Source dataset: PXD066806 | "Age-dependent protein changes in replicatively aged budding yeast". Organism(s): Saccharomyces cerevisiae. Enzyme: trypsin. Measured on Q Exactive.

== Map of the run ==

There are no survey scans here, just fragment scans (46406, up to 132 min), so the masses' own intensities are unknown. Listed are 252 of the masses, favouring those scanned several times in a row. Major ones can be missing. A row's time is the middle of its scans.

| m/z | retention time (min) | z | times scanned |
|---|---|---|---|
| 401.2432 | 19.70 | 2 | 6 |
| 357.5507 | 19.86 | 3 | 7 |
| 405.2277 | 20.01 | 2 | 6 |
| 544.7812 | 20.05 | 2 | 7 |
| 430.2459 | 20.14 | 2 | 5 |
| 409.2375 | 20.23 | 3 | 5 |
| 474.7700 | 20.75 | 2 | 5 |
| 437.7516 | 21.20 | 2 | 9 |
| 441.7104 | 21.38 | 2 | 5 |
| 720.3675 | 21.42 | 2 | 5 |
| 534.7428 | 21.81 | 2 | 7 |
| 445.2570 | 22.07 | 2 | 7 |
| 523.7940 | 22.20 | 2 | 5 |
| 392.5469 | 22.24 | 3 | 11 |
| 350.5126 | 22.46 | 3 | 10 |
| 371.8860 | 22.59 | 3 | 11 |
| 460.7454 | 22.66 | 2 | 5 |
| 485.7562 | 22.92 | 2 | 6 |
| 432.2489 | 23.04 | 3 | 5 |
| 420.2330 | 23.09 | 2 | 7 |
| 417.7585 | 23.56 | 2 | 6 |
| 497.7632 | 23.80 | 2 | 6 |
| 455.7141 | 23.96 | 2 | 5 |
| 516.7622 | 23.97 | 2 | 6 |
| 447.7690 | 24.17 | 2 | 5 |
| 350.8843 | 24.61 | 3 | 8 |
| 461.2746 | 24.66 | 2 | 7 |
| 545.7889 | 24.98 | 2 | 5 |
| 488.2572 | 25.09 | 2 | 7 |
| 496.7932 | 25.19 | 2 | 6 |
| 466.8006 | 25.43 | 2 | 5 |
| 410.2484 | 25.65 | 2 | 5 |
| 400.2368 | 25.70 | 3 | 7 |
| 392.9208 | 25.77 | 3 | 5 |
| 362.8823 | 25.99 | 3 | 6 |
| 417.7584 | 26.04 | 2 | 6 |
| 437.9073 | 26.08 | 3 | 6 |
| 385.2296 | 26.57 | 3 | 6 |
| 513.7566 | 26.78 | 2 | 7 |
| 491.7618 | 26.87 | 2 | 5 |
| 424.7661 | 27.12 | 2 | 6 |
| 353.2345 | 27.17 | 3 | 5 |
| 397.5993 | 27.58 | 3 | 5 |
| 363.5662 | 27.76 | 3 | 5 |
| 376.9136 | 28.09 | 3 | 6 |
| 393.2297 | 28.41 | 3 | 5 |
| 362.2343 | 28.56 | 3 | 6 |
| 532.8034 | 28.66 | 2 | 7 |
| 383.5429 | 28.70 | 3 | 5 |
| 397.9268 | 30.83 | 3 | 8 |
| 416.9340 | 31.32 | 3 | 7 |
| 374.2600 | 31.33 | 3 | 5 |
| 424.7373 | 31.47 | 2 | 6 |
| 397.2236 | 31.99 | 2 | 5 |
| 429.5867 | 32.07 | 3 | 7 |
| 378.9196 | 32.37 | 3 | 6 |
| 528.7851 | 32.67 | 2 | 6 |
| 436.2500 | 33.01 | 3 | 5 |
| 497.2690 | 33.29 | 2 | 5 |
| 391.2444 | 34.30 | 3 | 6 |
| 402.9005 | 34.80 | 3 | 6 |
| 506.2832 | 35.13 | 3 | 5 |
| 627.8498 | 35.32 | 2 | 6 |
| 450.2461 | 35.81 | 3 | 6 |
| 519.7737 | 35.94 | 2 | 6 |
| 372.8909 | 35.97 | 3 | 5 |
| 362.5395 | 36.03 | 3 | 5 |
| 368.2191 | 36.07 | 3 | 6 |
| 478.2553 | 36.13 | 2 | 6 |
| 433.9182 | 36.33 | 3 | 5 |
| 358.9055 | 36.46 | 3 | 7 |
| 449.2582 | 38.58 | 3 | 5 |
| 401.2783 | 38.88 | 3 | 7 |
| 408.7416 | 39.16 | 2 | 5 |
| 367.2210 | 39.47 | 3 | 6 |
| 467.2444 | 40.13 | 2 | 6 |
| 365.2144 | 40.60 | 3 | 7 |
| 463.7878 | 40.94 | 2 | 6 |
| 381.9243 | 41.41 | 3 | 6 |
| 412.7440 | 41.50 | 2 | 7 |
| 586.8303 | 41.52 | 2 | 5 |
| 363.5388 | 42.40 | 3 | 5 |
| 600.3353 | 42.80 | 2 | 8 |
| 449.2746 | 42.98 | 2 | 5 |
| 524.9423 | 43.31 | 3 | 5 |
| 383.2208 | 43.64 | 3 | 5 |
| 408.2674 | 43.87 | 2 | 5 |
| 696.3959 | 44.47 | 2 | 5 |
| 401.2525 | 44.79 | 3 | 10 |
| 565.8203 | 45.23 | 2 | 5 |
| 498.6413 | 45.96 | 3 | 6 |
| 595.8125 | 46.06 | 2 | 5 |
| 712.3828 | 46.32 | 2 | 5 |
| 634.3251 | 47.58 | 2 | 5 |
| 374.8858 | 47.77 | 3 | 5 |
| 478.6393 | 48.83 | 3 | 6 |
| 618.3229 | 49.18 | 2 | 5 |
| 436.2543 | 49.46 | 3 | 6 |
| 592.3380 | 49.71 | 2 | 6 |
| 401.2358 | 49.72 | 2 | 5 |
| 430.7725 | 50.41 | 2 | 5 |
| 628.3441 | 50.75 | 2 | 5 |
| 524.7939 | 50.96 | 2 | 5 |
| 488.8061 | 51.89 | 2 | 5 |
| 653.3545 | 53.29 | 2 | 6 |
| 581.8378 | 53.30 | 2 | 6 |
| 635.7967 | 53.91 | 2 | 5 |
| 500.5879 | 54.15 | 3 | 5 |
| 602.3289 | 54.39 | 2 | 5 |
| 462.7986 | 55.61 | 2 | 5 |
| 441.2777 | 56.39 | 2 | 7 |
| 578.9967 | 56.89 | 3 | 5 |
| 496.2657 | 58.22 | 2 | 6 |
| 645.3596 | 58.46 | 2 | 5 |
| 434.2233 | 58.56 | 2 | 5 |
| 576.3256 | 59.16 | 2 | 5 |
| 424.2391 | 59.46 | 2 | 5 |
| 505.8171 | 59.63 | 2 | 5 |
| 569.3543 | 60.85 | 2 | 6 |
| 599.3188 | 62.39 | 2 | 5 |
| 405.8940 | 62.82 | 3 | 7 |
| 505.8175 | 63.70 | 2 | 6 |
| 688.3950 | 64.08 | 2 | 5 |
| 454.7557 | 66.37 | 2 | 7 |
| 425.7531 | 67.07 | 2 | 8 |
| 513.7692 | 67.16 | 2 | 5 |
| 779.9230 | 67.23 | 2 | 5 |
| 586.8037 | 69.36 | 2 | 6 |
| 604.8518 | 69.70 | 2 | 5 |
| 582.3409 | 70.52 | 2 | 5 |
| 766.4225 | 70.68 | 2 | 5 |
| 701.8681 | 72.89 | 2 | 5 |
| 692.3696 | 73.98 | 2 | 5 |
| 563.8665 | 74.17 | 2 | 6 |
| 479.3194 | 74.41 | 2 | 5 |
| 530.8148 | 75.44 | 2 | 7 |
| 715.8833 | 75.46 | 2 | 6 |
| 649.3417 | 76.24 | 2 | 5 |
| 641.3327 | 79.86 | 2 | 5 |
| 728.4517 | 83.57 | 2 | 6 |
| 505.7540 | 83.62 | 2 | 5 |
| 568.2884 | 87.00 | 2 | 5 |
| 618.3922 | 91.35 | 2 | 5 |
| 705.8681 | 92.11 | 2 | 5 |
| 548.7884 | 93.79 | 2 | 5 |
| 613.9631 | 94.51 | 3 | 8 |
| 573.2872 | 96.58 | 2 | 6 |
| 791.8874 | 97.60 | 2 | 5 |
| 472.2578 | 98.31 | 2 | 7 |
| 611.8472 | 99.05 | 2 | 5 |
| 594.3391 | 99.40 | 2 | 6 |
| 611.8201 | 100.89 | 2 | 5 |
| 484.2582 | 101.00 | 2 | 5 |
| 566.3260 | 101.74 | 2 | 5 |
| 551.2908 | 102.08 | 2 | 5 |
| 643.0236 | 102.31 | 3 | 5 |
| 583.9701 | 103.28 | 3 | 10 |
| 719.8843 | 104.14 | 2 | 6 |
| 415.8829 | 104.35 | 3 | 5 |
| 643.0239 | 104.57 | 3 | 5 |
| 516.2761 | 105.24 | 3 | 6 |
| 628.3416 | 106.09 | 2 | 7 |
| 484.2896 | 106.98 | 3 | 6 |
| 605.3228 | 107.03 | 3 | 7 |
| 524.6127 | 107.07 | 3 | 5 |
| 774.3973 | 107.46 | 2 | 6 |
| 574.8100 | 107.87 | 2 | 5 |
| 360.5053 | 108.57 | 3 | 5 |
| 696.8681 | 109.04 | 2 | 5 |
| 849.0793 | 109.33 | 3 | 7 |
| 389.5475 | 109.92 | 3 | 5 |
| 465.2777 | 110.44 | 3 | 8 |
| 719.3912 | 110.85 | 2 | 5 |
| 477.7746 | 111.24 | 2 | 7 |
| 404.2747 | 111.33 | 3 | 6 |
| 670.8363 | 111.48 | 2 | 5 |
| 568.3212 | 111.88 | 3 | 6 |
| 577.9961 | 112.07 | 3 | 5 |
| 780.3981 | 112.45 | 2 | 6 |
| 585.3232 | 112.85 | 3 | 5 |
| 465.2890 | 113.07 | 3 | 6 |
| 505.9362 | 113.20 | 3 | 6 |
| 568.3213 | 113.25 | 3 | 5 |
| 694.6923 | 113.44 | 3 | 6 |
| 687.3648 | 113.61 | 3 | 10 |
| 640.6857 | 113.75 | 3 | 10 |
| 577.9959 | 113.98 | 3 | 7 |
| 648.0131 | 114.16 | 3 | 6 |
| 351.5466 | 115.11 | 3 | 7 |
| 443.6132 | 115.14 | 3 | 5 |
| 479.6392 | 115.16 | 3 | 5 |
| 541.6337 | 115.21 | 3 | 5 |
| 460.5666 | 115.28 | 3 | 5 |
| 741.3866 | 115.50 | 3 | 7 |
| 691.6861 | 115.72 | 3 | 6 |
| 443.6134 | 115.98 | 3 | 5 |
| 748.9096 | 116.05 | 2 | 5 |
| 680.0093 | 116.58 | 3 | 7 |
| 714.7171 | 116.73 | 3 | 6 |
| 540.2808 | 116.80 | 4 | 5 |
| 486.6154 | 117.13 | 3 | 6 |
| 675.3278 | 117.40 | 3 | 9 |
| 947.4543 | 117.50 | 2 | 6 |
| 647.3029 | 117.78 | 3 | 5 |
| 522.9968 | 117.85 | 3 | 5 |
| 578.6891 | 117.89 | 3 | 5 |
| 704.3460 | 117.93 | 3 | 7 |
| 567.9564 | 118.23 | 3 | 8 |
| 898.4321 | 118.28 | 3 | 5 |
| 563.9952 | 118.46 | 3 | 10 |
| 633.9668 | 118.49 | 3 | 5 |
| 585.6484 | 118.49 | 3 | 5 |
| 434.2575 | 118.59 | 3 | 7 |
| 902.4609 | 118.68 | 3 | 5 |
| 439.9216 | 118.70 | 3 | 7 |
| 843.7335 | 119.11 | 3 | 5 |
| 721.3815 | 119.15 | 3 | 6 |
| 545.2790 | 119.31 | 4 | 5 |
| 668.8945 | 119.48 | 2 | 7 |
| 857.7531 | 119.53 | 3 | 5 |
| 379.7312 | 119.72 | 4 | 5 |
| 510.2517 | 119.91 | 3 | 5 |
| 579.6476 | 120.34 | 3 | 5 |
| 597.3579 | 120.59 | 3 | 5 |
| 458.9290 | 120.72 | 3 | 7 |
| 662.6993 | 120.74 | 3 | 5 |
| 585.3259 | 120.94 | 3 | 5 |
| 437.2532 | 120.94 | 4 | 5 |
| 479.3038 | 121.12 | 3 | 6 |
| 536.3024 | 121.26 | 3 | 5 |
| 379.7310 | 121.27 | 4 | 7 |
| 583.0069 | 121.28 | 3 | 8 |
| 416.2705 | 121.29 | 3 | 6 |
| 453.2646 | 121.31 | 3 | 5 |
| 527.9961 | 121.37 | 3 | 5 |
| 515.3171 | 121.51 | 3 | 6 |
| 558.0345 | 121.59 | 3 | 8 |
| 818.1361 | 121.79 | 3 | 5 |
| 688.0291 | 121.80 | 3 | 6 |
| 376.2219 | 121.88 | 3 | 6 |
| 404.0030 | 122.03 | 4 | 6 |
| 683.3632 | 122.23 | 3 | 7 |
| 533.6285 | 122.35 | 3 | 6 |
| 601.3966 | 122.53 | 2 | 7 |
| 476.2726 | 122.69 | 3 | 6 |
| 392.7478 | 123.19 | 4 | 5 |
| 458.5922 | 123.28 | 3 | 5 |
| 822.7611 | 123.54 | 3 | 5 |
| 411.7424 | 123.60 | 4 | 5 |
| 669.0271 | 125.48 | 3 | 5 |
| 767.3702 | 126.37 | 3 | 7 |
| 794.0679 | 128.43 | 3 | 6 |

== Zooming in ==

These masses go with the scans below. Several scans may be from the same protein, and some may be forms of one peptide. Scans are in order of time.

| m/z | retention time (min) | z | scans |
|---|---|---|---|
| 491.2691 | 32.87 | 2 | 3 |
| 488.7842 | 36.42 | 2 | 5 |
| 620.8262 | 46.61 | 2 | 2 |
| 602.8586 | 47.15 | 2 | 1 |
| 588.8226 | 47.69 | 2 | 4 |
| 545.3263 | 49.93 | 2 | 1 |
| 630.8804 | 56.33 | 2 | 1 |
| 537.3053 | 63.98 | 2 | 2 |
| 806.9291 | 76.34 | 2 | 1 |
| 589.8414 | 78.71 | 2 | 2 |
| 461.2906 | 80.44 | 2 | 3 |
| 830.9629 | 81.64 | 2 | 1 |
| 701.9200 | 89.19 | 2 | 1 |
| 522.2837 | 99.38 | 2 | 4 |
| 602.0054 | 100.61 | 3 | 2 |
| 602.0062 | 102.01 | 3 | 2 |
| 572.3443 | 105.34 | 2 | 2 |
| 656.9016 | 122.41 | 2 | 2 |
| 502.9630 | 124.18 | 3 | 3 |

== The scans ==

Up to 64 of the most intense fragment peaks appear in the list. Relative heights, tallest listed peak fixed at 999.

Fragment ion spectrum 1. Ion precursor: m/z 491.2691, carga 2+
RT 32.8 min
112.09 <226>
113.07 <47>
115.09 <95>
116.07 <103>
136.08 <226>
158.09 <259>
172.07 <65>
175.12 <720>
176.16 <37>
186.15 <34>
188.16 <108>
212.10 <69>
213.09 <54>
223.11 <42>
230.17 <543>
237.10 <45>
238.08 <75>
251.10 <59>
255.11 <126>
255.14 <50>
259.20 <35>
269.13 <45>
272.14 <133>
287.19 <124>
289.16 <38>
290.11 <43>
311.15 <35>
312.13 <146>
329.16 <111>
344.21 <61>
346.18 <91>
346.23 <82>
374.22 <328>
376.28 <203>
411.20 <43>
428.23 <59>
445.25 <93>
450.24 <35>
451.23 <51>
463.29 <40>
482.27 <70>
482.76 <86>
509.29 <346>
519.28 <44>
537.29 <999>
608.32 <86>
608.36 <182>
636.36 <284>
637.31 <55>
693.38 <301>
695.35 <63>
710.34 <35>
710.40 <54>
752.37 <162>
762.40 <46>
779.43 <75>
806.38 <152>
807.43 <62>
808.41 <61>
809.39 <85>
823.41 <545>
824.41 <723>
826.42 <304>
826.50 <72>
Likeliest peptide: [TMT6plex]-GSYVGNR, probability 99%
Assigned peaks: imm R-NH3 112.09 | imm Y 136.08 | y1-NH3 158.09 | int. GN 172.07 | y1 175.12 | int. SY-CO 223.11 | whole tag 230.17 | int. SY 251.10 | a1 259.20 | y2-NH3 272.14 | b1 287.19 | y2 289.16 | y3-NH3 329.16 | y3 346.18 | a2 346.23 | b2 374.22 | y4-NH3 428.23 | y4 445.25 | parent-H2O^2 482.27 | parent-NH3^2 482.76 | a3 509.29 | b3-H2O 519.28 | b3 537.29 | y5 608.32 | a4 608.36 | b4 636.36 | b5 693.38 | y6 695.35 | a6 779.43 | b6 807.43

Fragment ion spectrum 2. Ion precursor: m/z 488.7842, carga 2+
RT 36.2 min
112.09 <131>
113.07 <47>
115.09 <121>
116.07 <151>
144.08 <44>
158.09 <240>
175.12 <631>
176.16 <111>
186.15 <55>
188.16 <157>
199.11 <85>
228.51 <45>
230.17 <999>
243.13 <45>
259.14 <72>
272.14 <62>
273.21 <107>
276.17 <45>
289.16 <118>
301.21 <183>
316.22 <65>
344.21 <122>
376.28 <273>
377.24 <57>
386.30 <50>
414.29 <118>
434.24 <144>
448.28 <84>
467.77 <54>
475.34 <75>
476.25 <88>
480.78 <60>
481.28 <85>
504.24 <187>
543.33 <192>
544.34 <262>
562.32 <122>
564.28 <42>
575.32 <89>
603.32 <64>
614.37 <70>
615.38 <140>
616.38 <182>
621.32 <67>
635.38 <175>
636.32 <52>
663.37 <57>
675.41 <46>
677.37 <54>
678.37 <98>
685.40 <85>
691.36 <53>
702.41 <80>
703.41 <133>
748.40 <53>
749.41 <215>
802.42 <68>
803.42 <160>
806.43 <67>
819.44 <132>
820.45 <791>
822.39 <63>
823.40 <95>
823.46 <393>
Likeliest peptide: [TMT6plex]-AIEASTR, probability 99%
Assigned peaks: imm R-NH3 112.09 | y1-NH3 158.09 | y1 175.12 | whole tag 230.17 | y2-NH3 259.14 | a1 273.21 | y2 276.17 | b1 301.21 | a2 386.30 | b2 414.29 | y4 434.24 | b3 543.33 | b4 614.37

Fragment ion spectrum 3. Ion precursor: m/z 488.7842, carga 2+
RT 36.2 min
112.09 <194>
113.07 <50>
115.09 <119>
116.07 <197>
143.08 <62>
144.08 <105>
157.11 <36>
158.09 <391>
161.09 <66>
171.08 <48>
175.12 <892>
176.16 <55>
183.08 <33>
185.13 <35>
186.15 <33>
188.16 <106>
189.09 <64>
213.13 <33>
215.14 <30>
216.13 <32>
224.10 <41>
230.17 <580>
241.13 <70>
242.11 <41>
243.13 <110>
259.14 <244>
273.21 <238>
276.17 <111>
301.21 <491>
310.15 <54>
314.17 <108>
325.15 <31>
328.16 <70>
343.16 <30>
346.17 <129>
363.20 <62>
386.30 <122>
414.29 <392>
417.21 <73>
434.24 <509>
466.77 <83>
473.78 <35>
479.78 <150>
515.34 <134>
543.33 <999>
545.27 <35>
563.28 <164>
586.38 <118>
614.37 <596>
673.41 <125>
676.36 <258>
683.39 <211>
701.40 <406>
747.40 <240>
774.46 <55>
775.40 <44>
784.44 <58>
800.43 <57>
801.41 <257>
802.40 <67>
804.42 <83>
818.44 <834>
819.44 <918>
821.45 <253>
Same precursor as scan 2 and at about the same time. Shared peaks include that scan's b1, b2, b3, b4, y1, y2 and y4.
Likeliest peptide: [TMT6plex]-AIEASTR, probability 99%
Assigned peaks: imm R-NH3 112.09 | y1-H2O 157.11 | y1-NH3 158.09 | int. ST-CO 161.09 | int. ST-H2O 171.08 | y1 175.12 | int. ST 189.09 | int. IE-CO 215.14 | whole tag 230.17 | int. IE 243.13 | y2-NH3 259.14 | a1 273.21 | y2 276.17 | b1 301.21 | int. IEA 314.17 | y3-NH3 346.17 | y3 363.20 | a2 386.30 | b2 414.29 | y4-NH3 417.21 | y4 434.24 | parent-H2O^2 479.78 | a3 515.34 | b3 543.33 | y5-H2O 545.27 | y5 563.28 | a4 586.38 | b4 614.37 | a5 673.41 | y6 676.36 | b5-H2O 683.39 | b5 701.40 | b6-H2O 784.44

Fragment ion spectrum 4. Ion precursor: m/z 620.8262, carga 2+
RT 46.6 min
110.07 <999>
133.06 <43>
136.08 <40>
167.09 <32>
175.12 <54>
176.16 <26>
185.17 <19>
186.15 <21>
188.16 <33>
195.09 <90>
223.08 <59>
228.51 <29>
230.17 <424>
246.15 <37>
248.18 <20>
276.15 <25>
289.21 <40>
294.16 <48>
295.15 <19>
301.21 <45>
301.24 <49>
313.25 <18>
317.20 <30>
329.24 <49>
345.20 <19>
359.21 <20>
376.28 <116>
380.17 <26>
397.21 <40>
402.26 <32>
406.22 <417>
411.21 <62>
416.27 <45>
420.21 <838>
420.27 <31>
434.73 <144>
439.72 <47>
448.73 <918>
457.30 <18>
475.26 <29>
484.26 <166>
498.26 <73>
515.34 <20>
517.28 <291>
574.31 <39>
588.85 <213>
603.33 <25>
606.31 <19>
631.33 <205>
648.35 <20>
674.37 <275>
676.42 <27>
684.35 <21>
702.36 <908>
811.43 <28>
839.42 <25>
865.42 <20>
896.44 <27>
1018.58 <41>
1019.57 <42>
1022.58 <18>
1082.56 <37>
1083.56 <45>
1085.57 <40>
Likeliest peptide: [TMT6plex]-ATDGGAHGVIN, probability 99%
Assigned peaks: imm H 110.07 | y1 133.06 | int. HG-CO 167.09 | int. HG 195.09 | whole tag 230.17 | y2 246.15 | int. HGV 294.16 | b1 301.21 | b2 402.26 | b7-H2O^2 411.21 | b7^2 420.21 | b8-H2O^2 439.72 | b8^2 448.73 | b9^2 498.26 | b3 517.28 | b4 574.31 | a5 603.33 | b5 631.33 | a6 674.37 | b6-H2O 684.35 | b6 702.36 | a7 811.43 | b7 839.42 | b8 896.44

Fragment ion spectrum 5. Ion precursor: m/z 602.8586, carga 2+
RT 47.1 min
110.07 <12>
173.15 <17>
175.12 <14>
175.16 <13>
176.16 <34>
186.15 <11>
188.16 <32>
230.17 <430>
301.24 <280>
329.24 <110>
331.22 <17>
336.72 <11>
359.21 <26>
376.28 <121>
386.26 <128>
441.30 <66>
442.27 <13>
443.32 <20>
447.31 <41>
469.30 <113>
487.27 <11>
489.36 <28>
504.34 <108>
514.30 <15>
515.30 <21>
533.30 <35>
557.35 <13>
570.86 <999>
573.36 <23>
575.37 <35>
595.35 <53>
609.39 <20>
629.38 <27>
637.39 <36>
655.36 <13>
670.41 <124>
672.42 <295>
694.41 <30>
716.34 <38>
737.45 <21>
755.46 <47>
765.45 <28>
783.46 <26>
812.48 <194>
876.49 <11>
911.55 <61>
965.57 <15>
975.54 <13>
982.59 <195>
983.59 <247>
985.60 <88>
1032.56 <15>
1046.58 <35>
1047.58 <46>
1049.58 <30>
Likeliest peptide: [TMT6plex]-VGM[Oxidation]PAGAK[TMT6plex], probability 99%
Assigned peaks: whole tag 230.17 | a1 301.24 | b1 329.24 | y5^2 336.72 | y1 376.28 | b2 386.26 | y2 447.31 | b3-CH4SO 469.30 | y3 504.34 | b3 533.30 | parent-CH4SO^2 570.86 | y4 575.37 | b5-CH4SO 637.39 | y5 672.42 | b6-CH4SO 694.41 | y6-CH4SO 755.46 | b7-CH4SO 765.45 | y7-CH4SO 812.48 | y7 876.49

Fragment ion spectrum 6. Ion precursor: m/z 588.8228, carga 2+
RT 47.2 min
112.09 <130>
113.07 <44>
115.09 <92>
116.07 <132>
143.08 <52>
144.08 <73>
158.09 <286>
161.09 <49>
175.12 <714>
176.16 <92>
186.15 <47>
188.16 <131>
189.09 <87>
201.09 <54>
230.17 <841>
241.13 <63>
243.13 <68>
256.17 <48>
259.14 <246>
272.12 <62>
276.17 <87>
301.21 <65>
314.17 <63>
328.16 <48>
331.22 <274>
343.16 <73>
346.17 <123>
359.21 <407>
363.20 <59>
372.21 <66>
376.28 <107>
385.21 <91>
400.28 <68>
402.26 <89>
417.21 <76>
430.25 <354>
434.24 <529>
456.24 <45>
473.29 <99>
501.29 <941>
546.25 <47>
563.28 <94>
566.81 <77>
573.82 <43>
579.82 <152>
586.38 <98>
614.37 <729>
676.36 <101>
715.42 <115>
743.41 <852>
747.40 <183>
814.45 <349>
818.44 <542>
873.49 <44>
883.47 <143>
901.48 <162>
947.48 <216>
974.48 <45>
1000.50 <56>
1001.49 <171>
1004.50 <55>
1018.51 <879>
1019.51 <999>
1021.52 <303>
Compared with scan 2, this peptide measures about 200.08 Da heavier. Shared peaks include that scan's y1, y2 and y4. Shifted by that mass: that scan's b1 to 501.29 (b3 here), b2 to 614.37 (b4 here), b3 to 743.41 (b5 here), b4 to 814.45 (b6 here).
Likeliest peptide: [TMT6plex]-EAAIEASTR, probability 99%
Assigned peaks: imm R-NH3 112.09 | int. AA-CO 115.09 | int. AA 143.08 | y1-NH3 158.09 | int. ST-CO 161.09 | y1 175.12 | int. ST 189.09 | int. EA 201.09 | whole tag 230.17 | int. IE 243.13 | int. AAI 256.17 | y2-NH3 259.14 | y2 276.17 | int. AIE 314.17 | a1 331.22 | y3-NH3 346.17 | b1 359.21 | y3 363.20 | int. AAIE 385.21 | a2 402.26 | y4-NH3 417.21 | b2 430.25 | y4 434.24 | a3 473.29 | b3 501.29 | y5-NH3 546.25 | y5 563.28 | parent-H2O^2 579.82 | a4 586.38 | b4 614.37 | y6 676.36 | a5 715.42 | b5 743.41 | y7 747.40 | b6 814.45 | y8 818.44 | a7 873.49 | b7-H2O 883.47 | b7 901.48

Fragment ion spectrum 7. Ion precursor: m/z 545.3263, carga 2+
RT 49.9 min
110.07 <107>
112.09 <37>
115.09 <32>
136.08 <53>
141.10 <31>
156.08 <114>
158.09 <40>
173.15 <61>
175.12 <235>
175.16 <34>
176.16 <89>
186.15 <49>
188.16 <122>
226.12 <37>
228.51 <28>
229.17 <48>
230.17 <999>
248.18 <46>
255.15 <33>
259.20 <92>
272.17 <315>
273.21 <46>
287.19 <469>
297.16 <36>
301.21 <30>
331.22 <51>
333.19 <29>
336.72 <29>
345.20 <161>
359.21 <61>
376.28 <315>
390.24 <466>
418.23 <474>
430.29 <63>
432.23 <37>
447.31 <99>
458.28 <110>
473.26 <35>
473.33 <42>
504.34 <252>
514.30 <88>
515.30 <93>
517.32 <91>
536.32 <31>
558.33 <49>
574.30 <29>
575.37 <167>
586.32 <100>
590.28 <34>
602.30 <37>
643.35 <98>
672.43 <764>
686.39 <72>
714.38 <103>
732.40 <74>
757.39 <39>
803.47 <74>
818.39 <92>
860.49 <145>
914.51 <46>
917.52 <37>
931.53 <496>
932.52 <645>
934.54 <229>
Compared with scan 5, this peptide measures about 115.06 Da lighter. Shared peaks include that scan's y1, y2, y3, y4, y5 and y5^2. Shifted by that mass: scan 5's b3 to 418.23 (b2 here).
Likeliest peptide: [TMT6plex]-GMPAGAK[TMT6plex], probability 99%
Assigned peaks: int. PAG 226.12 | whole tag 230.17 | a1 259.20 | b1 287.19 | int. PAGA 297.16 | y5^2 336.72 | y1 376.28 | a2 390.24 | b2 418.23 | y2-NH3 430.29 | y2 447.31 | y3 504.34 | parent-H2O^2 536.32 | a4 558.33 | y4 575.37 | b4 586.32 | b5 643.35 | y5 672.43 | a6 686.39 | b6 714.38 | y6 803.47

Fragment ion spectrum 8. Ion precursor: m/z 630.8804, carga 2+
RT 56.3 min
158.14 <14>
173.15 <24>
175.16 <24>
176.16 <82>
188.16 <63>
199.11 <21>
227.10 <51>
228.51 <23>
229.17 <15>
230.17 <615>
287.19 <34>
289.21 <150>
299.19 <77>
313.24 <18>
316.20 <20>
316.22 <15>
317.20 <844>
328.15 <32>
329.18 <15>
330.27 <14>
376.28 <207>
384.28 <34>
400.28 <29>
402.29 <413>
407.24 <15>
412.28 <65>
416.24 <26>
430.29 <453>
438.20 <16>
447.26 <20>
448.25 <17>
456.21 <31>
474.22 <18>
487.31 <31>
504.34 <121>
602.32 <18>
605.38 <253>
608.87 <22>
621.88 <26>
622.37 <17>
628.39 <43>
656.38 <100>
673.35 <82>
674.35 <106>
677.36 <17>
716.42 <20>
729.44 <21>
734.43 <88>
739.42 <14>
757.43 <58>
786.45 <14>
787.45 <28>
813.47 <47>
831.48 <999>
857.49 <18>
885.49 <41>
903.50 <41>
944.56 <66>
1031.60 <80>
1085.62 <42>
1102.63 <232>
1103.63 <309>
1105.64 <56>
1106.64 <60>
Likeliest peptide: [TMT6plex]-SIPETQK[TMT6plex], probability 99%
Assigned peaks: int. PE-CO 199.11 | int. PE 227.10 | whole tag 230.17 | a1 289.21 | b1 317.20 | int. PET 328.15 | y1 376.28 | a2 402.29 | y5-H2O^2 407.24 | b2-H2O 412.28 | y5^2 416.24 | b2 430.29 | int. PETQ 456.21 | y2-NH3 487.31 | y2 504.34 | y3 605.38 | parent-H2O^2 621.88 | parent-NH3^2 622.37 | a4 628.39 | b4 656.38 | y4-H2O 716.42 | a5 729.44 | y4 734.43 | b5-H2O 739.42 | b5 757.43 | y5-H2O 813.47 | y5 831.48 | a6 857.49 | b6 885.49 | y6 944.56

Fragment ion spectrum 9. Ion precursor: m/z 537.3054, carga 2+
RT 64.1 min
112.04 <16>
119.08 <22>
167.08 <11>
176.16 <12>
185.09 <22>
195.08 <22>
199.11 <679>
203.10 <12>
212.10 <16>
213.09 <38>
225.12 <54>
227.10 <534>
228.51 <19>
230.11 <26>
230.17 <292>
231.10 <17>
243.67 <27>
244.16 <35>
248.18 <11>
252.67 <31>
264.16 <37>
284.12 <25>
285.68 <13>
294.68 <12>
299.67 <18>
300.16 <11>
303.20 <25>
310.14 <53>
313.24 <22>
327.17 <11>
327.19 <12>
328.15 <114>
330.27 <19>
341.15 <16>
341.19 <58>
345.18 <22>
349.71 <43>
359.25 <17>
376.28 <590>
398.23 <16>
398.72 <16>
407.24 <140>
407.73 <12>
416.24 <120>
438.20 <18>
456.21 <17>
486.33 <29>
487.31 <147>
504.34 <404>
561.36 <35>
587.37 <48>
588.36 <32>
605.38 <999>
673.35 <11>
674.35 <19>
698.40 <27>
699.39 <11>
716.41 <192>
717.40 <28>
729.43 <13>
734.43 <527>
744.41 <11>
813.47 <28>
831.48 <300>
Compared with scan 8, this peptide measures about 187.15 Da lighter. Recurring here: scan 8's y1, y2, y3, y4, y5 and y5^2.
Likeliest peptide: [Acetyl]-SIPETQK[TMT6plex], probability 99%
Assigned peaks: int. PE-CO 199.11 | int. ET-CO 203.10 | int. TQ-H2O 212.10 | int. ET-H2O 213.09 | b2-H2O 225.12 | int. PE 227.10 | int. TQ 230.11 | whole tag 230.17 | int. ET 231.10 | int. PET-H2O 310.14 | int. PET 328.15 | y1-NH3 359.25 | y1 376.28 | y5-H2O^2 407.24 | y5-NH3^2 407.73 | y5^2 416.24 | int. PETQ 456.21 | y2-H2O 486.33 | y2-NH3 487.31 | y2 504.34 | y3-H2O 587.37 | y3-NH3 588.36 | y3 605.38 | y4-H2O 716.41 | y4-NH3 717.40 | y4 734.43 | y5-H2O 813.47 | y5 831.48

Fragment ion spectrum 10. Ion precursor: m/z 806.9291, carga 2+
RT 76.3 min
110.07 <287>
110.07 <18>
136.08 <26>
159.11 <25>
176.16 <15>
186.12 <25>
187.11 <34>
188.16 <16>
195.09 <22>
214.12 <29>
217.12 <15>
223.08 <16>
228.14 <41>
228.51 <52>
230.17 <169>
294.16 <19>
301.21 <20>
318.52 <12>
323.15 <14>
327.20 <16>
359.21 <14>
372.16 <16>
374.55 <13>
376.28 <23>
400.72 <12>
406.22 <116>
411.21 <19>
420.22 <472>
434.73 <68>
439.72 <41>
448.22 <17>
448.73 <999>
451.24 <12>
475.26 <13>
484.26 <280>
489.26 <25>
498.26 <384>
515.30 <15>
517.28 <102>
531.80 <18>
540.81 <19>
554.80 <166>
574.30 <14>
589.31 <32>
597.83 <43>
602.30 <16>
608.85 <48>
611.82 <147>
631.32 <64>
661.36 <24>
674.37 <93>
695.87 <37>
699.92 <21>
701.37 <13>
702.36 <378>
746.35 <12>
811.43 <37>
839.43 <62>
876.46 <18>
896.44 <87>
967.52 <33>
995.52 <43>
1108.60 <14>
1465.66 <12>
Relative to scan 4, the neutral mass is about 372.21 Da heavier. The peaks in common include that scan's b4, b5, b6, b7, b7^2, b8, b8^2 and b9^2.
Likeliest peptide: [TMT6plex]-ATDGGAHGVINVSVS, probability 99%
Assigned peaks: imm H 110.07 | int. NV-CO 186.12 | y2-H2O 187.11 | int. HG 195.09 | int. NV 214.12 | int. IN 228.14 | whole tag 230.17 | int. HGV 294.16 | b1 301.21 | int. GGAH 323.15 | int. VIN 327.20 | b7-H2O^2 411.21 | b7^2 420.22 | b8-H2O^2 439.72 | b8^2 448.73 | b9-H2O^2 489.26 | b9^2 498.26 | b3 517.28 | b10^2 554.80 | b4 574.30 | b11^2 611.82 | b5 631.32 | b12^2 661.36 | a6 674.37 | b13-H2O^2 695.87 | b6 702.36 | a7 811.43 | b7 839.43 | b8 896.44 | a9 967.52 | b9 995.52 | b10 1108.60

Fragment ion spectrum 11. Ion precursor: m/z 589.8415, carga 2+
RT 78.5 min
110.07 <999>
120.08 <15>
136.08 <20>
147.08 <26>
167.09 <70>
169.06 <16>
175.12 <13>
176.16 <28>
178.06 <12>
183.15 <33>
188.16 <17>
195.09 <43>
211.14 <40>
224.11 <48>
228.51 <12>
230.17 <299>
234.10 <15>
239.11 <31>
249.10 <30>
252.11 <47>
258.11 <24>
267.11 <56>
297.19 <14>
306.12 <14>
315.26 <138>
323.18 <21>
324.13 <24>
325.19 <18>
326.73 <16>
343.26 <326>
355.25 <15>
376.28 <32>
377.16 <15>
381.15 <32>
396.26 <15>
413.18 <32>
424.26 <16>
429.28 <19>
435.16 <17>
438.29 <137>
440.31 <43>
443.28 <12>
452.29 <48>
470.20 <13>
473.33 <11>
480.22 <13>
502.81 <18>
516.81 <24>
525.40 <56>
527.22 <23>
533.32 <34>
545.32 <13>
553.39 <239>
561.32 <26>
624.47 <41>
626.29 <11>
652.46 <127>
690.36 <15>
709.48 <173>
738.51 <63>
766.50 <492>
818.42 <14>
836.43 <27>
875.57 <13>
Likeliest peptide: [TMT6plex]-LPLVGGHEGA, probability 99%
Assigned peaks: imm H 110.07 | y2 147.08 | int. GH-CO 167.09 | int. PL-CO 183.15 | int. GH 195.09 | int. PL 211.14 | whole tag 230.17 | int. HE-CO 239.11 | int. HE-H2O 249.10 | int. GGH 252.11 | y3-H2O 258.11 | int. HE 267.11 | int. GHE-H2O 306.12 | a1 315.26 | int. GHE 324.13 | b1 343.26 | int. GGHE 381.15 | y4 413.18 | int. PLVGG 424.26 | b2 440.31 | b7-H2O^2 443.28 | b7^2 452.29 | y5 470.20 | b8^2 516.81 | a3 525.40 | y6 527.22 | b9^2 545.32 | b3 553.39 | int. PLVGGH 561.32 | a4 624.47 | y7 626.29 | b4 652.46 | b5 709.48 | a6 738.51 | b6 766.50 | y9-H2O 818.42 | y9 836.43

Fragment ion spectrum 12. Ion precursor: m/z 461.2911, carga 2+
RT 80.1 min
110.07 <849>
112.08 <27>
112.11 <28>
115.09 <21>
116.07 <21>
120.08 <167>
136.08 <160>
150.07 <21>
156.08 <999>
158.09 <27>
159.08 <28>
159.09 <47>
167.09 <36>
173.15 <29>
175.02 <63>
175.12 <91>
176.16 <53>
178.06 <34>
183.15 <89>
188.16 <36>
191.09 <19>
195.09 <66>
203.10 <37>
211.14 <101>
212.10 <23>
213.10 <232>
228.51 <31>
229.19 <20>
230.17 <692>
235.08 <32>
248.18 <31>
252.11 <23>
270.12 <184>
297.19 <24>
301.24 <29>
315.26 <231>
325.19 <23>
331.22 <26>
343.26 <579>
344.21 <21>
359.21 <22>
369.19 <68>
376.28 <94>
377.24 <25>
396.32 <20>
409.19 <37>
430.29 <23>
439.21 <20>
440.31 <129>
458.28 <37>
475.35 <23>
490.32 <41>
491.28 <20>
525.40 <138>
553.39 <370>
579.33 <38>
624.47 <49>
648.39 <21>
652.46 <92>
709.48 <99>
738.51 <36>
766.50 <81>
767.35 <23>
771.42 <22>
Against scan 11, the neutral mass is about 257.10 Da lighter. Shared peaks include scan 11's b1, b2, b3, b4, b5 and b6. Moved by the same mass: scan 11's y4 to 156.08 (y1 here), y5 to 213.10 (y2 here), y6 to 270.12 (y3 here), y7 to 369.19 (y4 here), y9 to 579.33 (y6 here).
Likeliest peptide: [TMT6plex]-LPLVGGH, probability 99%
Assigned peaks: imm H 110.07 | y1 156.08 | int. PL-CO 183.15 | y2-H2O 195.09 | int. PL 211.14 | y2 213.10 | whole tag 230.17 | y3-H2O 252.11 | y3 270.12 | a1 315.26 | b1 343.26 | y4 369.19 | b2 440.31 | a3 525.40 | b3 553.39 | y6 579.33 | a4 624.47 | b4 652.46 | b5 709.48 | a6 738.51 | b6 766.50

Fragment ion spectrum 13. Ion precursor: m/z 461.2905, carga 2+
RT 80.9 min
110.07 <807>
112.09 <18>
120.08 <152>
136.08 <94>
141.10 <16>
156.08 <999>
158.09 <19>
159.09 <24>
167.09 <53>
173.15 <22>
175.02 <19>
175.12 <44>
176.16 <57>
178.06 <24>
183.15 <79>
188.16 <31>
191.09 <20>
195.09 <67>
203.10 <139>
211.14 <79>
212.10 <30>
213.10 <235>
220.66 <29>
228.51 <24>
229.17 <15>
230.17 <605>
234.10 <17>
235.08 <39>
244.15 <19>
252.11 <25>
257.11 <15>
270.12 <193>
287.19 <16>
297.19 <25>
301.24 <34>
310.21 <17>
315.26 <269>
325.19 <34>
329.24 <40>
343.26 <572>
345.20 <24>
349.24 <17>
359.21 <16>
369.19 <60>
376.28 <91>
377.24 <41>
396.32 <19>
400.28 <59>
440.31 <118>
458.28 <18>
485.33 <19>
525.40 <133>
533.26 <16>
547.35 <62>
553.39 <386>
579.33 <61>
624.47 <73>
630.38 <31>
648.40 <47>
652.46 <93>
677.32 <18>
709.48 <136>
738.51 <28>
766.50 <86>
Same precursor as scan 12. Shared peaks include that scan's b4, b5, b6, y1, y2, y3, y4 and y6.
Likeliest peptide: [TMT6plex]-LPLVGGH, probability 99%
Assigned peaks: imm H 110.07 | y1 156.08 | int. PL-CO 183.15 | y2-H2O 195.09 | int. PL 211.14 | y2 213.10 | whole tag 230.17 | y3-H2O 252.11 | y3 270.12 | int. PLV 310.21 | a1 315.26 | b1 343.26 | y4 369.19 | b2 440.31 | a3 525.40 | b3 553.39 | y6 579.33 | a4 624.47 | b4 652.46 | b5 709.48 | a6 738.51 | b6 766.50

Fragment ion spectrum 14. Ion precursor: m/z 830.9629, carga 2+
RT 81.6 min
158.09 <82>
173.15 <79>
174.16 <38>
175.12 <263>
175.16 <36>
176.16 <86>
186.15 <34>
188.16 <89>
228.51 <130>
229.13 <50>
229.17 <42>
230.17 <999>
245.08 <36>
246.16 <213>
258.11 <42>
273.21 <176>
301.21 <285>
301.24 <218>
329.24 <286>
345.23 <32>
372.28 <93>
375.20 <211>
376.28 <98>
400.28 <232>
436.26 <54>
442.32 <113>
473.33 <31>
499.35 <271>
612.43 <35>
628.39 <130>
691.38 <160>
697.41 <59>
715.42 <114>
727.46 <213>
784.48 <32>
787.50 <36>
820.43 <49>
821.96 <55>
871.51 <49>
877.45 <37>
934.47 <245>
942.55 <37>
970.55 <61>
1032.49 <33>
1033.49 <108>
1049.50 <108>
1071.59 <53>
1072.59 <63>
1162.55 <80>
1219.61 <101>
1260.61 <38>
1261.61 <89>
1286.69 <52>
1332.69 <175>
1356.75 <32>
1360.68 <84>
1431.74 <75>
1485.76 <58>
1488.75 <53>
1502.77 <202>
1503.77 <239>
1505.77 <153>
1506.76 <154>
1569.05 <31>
Likeliest peptide: [TMT6plex]-VLGIDGGEGK[TMT6plex]EE, probability 99%
Assigned peaks: whole tag 230.17 | a1 301.24 | b1 329.24 | b2 442.32 | b3 499.35 | b4 612.43 | y4 691.38 | b5 727.46 | b6 784.48 | y5 820.43 | parent-H2O^2 821.96 | y6 877.45 | y7 934.47 | a8 942.55 | b8 970.55 | y8 1049.50 | y10 1219.61 | y11 1332.69

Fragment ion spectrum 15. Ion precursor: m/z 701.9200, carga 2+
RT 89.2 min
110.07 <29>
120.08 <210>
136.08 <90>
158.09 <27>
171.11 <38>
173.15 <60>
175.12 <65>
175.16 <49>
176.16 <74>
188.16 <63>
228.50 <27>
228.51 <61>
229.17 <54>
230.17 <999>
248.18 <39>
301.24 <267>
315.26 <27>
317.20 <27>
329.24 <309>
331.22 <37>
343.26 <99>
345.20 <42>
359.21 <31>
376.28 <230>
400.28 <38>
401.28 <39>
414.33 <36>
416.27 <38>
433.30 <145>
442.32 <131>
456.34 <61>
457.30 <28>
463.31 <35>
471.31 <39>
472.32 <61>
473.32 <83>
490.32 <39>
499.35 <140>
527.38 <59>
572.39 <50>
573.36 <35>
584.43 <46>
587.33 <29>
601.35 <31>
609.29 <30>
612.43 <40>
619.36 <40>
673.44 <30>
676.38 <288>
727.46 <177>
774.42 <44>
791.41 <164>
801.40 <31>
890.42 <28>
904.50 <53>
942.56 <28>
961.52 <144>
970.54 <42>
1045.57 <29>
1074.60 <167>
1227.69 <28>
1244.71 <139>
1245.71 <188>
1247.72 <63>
Against scan 14, this peptide measures about 258.09 Da lighter. Shared peaks include scan 14's b1, b2, b3, b4, b5 and b8. Shifted by that mass: that scan's y4 to 433.30 (y2 here), y6 to 619.36 (y4 here), y7 to 676.38 (y5 here), y8 to 791.41 (y6 here), y10 to 961.52 (y8 here).
Likeliest peptide: [TMT6plex]-VLGIDGGEGK[TMT6plex], probability 99%
Assigned peaks: int. LG 171.11 | whole tag 230.17 | a1 301.24 | b1 329.24 | y1 376.28 | a2 414.33 | y2-NH3 416.27 | y2 433.30 | b2 442.32 | b3 499.35 | a4 584.43 | y4-H2O 601.35 | b4 612.43 | y4 619.36 | y5 676.38 | b5 727.46 | y6 791.41 | y7 904.50 | y8 961.52 | b8 970.54 | y9 1074.60

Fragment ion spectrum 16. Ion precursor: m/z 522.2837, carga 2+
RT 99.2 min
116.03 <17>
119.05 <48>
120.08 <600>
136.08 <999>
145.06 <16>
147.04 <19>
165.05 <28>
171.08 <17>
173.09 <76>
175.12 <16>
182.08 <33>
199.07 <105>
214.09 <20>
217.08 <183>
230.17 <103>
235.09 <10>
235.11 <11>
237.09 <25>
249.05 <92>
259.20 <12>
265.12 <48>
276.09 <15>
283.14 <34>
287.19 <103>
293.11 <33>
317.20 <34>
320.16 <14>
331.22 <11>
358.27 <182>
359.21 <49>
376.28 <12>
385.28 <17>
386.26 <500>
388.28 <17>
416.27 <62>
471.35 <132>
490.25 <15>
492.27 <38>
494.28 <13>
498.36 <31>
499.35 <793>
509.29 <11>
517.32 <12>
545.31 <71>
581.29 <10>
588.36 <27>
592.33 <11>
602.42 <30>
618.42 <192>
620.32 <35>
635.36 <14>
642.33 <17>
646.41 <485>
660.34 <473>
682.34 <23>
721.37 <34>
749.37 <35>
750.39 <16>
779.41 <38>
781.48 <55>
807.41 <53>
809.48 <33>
Likeliest peptide: [TMT6plex]-GVIFYES, probability 80% or something else, probability 20%
Assigned peaks: imm F 120.08 | imm Y 136.08 | y2-H2O 217.08 | whole tag 230.17 | y2 235.09 | a1 259.20 | int. YE-CO 265.12 | b1 287.19 | int. YE 293.11 | a2 358.27 | b2 386.26 | a3 471.35 | b3 499.35 | a4 618.42 | b4 646.41 | a5 781.48 | b5 809.48

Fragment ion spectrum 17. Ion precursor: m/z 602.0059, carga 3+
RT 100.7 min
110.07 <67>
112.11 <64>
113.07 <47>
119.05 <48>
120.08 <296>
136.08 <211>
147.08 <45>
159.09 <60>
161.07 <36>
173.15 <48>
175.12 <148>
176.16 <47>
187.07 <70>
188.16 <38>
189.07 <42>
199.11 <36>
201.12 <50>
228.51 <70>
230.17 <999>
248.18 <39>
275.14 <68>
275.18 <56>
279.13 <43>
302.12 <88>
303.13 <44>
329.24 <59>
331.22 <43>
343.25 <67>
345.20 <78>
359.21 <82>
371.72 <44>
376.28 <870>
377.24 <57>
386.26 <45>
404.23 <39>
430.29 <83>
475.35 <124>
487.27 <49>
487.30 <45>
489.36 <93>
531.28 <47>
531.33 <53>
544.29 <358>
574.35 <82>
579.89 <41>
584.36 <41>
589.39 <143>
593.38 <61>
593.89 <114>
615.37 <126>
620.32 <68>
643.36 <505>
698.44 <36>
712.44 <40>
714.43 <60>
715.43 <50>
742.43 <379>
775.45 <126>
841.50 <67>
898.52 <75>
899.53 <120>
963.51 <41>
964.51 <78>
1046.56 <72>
Likeliest peptide: [TMT6plex]-EGAGVVVGMGENVK[TMT6plex], probability 99%
Assigned peaks: whole tag 230.17 | a1 331.22 | b1 359.21 | y1 376.28 | y2 475.35 | b3 487.27 | b4 544.29 | y3 589.39 | a5 615.37 | b5 643.36 | a6 714.43 | b6 742.43 | y5 775.45 | b7 841.50 | b8 898.52 | y7 963.51

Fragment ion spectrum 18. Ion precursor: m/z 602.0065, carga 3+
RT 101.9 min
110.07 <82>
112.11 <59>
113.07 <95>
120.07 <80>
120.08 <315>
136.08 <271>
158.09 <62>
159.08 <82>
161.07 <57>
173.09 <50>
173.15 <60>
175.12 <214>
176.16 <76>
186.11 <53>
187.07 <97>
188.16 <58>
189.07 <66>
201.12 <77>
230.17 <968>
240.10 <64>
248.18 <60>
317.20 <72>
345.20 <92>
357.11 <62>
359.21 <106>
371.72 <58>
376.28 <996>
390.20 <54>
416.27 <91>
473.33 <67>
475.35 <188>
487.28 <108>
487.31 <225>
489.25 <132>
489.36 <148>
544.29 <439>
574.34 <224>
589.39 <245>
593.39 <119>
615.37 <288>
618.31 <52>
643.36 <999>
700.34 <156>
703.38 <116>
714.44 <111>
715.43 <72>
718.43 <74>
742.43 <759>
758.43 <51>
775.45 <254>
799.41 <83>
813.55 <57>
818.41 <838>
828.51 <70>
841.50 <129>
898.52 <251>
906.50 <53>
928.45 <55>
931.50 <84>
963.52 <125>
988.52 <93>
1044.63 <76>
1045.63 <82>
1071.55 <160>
The same precursor as scan 17. The peaks in common include that scan's b6, b7, b8, y1, y2, y3, y5 and y7.
Likeliest peptide: [TMT6plex]-EGAGVVVGMGENVK[TMT6plex], probability 99%
Assigned peaks: int. GE-CO 159.08 | int. GM-CO 161.07 | int. GE 187.07 | int. GM 189.07 | whole tag 230.17 | b1 359.21 | y1 376.28 | y2 475.35 | b3 487.28 | b4 544.29 | y3 589.39 | a5 615.37 | b5 643.36 | a6 714.44 | y4 718.43 | b6 742.43 | y5-NH3 758.43 | y5 775.45 | b7 841.50 | b8 898.52 | y6 906.50 | y7 963.52

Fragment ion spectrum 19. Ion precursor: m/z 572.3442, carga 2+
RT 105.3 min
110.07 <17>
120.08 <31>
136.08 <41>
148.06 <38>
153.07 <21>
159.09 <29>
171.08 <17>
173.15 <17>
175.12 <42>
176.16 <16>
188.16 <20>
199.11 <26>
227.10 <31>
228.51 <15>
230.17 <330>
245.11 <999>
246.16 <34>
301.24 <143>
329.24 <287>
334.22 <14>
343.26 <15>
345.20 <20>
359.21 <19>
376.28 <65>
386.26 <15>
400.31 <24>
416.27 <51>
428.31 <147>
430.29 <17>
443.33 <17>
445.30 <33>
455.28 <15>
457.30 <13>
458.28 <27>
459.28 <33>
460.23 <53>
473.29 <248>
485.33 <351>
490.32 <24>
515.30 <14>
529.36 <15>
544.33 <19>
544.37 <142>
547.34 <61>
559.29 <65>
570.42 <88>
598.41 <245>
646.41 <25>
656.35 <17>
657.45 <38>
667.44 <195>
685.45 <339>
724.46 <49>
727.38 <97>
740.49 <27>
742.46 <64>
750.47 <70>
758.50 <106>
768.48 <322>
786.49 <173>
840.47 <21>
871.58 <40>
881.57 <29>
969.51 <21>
Likeliest peptide: [TMT6plex]-VVGLSTLPE, probability 99%
Assigned peaks: y1 148.06 | y2-H2O 227.10 | whole tag 230.17 | y2 245.11 | a1 301.24 | b1 329.24 | a2 400.31 | b2 428.31 | b3 485.33 | a4 570.42 | b4 598.41 | a5 657.45 | b5-H2O 667.44 | b5 685.45 | a6 758.50 | b6-H2O 768.48 | b6 786.49 | b7-H2O 881.57

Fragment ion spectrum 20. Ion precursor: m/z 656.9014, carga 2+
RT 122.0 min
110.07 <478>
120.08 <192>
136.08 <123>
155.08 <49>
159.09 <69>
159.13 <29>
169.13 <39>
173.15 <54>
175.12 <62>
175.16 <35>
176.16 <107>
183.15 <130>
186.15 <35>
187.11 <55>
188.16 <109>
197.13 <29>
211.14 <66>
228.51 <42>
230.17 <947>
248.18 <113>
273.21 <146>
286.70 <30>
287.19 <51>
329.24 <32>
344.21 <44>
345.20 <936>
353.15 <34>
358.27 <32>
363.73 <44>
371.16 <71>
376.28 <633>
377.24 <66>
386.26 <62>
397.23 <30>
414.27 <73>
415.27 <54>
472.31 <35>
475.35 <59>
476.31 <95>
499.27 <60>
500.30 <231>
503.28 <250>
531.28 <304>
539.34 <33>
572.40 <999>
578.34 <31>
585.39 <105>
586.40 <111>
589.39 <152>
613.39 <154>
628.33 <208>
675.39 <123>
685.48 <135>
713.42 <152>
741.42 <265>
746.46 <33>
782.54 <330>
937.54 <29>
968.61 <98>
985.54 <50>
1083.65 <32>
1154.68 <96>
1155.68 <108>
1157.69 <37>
Likeliest peptide: [TMT6plex]-DWPLPVK[TMT6plex], probability 99%
Assigned peaks: imm W 159.09 | int. PV-CO 169.13 | int. PL-CO 183.15 | int. PV 197.13 | int. PL 211.14 | whole tag 230.17 | b1 345.20 | y1-H2O 358.27 | y1 376.28 | int. WPL 397.23 | y2 475.35 | a2 503.28 | b2 531.28 | y3 572.40 | b3 628.33 | y4 685.48 | a4 713.42 | b4 741.42 | y5 782.54 | b6 937.54 | y6 968.61

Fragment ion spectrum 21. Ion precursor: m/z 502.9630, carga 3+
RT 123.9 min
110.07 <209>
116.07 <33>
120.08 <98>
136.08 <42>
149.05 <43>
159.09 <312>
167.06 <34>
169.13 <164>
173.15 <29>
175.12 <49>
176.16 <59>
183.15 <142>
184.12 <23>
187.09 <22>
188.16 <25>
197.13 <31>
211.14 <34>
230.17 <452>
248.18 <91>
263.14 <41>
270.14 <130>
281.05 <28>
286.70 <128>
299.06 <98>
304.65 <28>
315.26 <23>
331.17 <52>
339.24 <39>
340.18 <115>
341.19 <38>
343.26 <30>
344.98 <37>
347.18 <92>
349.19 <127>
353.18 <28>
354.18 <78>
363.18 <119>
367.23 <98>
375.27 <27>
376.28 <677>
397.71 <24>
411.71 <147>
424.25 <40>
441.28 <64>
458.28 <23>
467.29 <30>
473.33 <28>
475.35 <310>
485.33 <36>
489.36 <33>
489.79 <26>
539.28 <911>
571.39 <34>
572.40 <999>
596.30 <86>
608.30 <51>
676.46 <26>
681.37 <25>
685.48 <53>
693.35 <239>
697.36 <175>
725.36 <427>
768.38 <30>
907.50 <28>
Relative to scan 20, the neutral mass is about 194.08 Da heavier. Recurring here: that scan's y1, y2, y3 and y4. Shifted by that mass: scan 20's b1 to 539.28 (b3 here), b2 to 725.36 (b4 here).
Likeliest peptide: [TMT6plex]-HGDWPLPVK[TMT6plex], probability 99%
Assigned peaks: imm H 110.07 | imm W 159.09 | int. PV-CO 169.13 | int. PL-CO 183.15 | b1^2 184.12 | int. PV 197.13 | int. PL 211.14 | whole tag 230.17 | b3^2 270.14 | y3^2 286.70 | a1 339.24 | b4-H2O^2 354.18 | b4^2 363.18 | b1 367.23 | y1 376.28 | b5^2 411.71 | b2 424.25 | y2 475.35 | b3 539.28 | y3 572.40 | y4 685.48 | a4 697.36 | b4 725.36

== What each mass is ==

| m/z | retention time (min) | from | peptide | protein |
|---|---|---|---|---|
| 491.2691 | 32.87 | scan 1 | [TMT6plex]-GSYVGNR | ADH1 (or a close relative) |
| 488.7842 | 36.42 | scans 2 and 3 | [TMT6plex]-AIEASTR | ADH1 (or a close relative) |
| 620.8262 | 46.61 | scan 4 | [TMT6plex]-ATDGGAHGVIN | ADH1 |
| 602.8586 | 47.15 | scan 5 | [TMT6plex]-VGM[Oxidation]PAGAK[TMT6plex] | ADH1 |
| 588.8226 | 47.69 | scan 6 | [TMT6plex]-EAAIEASTR | ADH1 (or a close relative) |
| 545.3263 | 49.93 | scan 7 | [TMT6plex]-GMPAGAK[TMT6plex] | ADH1 |
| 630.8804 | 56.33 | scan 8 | [TMT6plex]-SIPETQK[TMT6plex] | ADH1 (or a close relative) |
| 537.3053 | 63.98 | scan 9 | [Acetyl]-SIPETQK[TMT6plex] | ADH1 (or a close relative) |
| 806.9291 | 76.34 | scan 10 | [TMT6plex]-ATDGGAHGVINVSVS | ADH1 |
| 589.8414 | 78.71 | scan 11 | [TMT6plex]-LPLVGGHEGA | ADH1 (or a close relative) |
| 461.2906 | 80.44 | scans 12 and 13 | [TMT6plex]-LPLVGGH | ADH1 (or a close relative) |
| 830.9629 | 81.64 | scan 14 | [TMT6plex]-VLGIDGGEGK[TMT6plex]EE | ADH1 |
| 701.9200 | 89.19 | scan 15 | [TMT6plex]-VLGIDGGEGK[TMT6plex] | ADH1 |
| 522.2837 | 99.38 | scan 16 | [TMT6plex]-GVIFYES (uncertain) | ADH1, if the peptide is right |
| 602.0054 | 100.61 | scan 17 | [TMT6plex]-EGAGVVVGMGENVK[TMT6plex] | ADH1 (or a close relative) |
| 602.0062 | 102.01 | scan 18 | [TMT6plex]-EGAGVVVGMGENVK[TMT6plex] | ADH1 (or a close relative) |
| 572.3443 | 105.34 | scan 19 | [TMT6plex]-VVGLSTLPE | ADH1 |
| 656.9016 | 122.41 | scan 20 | [TMT6plex]-DWPLPVK[TMT6plex] | ADH1 (or a close relative) |
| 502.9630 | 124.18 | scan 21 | [TMT6plex]-HGDWPLPVK[TMT6plex] | ADH1 (or a close relative) |

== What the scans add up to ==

- Scans 1, 2, 3, 4, 5, 6, 7, 8, 9, 10, 11, 12, 13, 14, 15, 17, 18, 19, 20 and 21: 16 peptides of Alcohol dehydrogenase 1 (ADH1, P00330). These scans cover residues 2-8, 52-81, 198-209, 235-258, 269-276, 293-299 and 320-328 of its 348 residues. 9 of the peptides could also come from a close relative. Scan 16 may belong here too.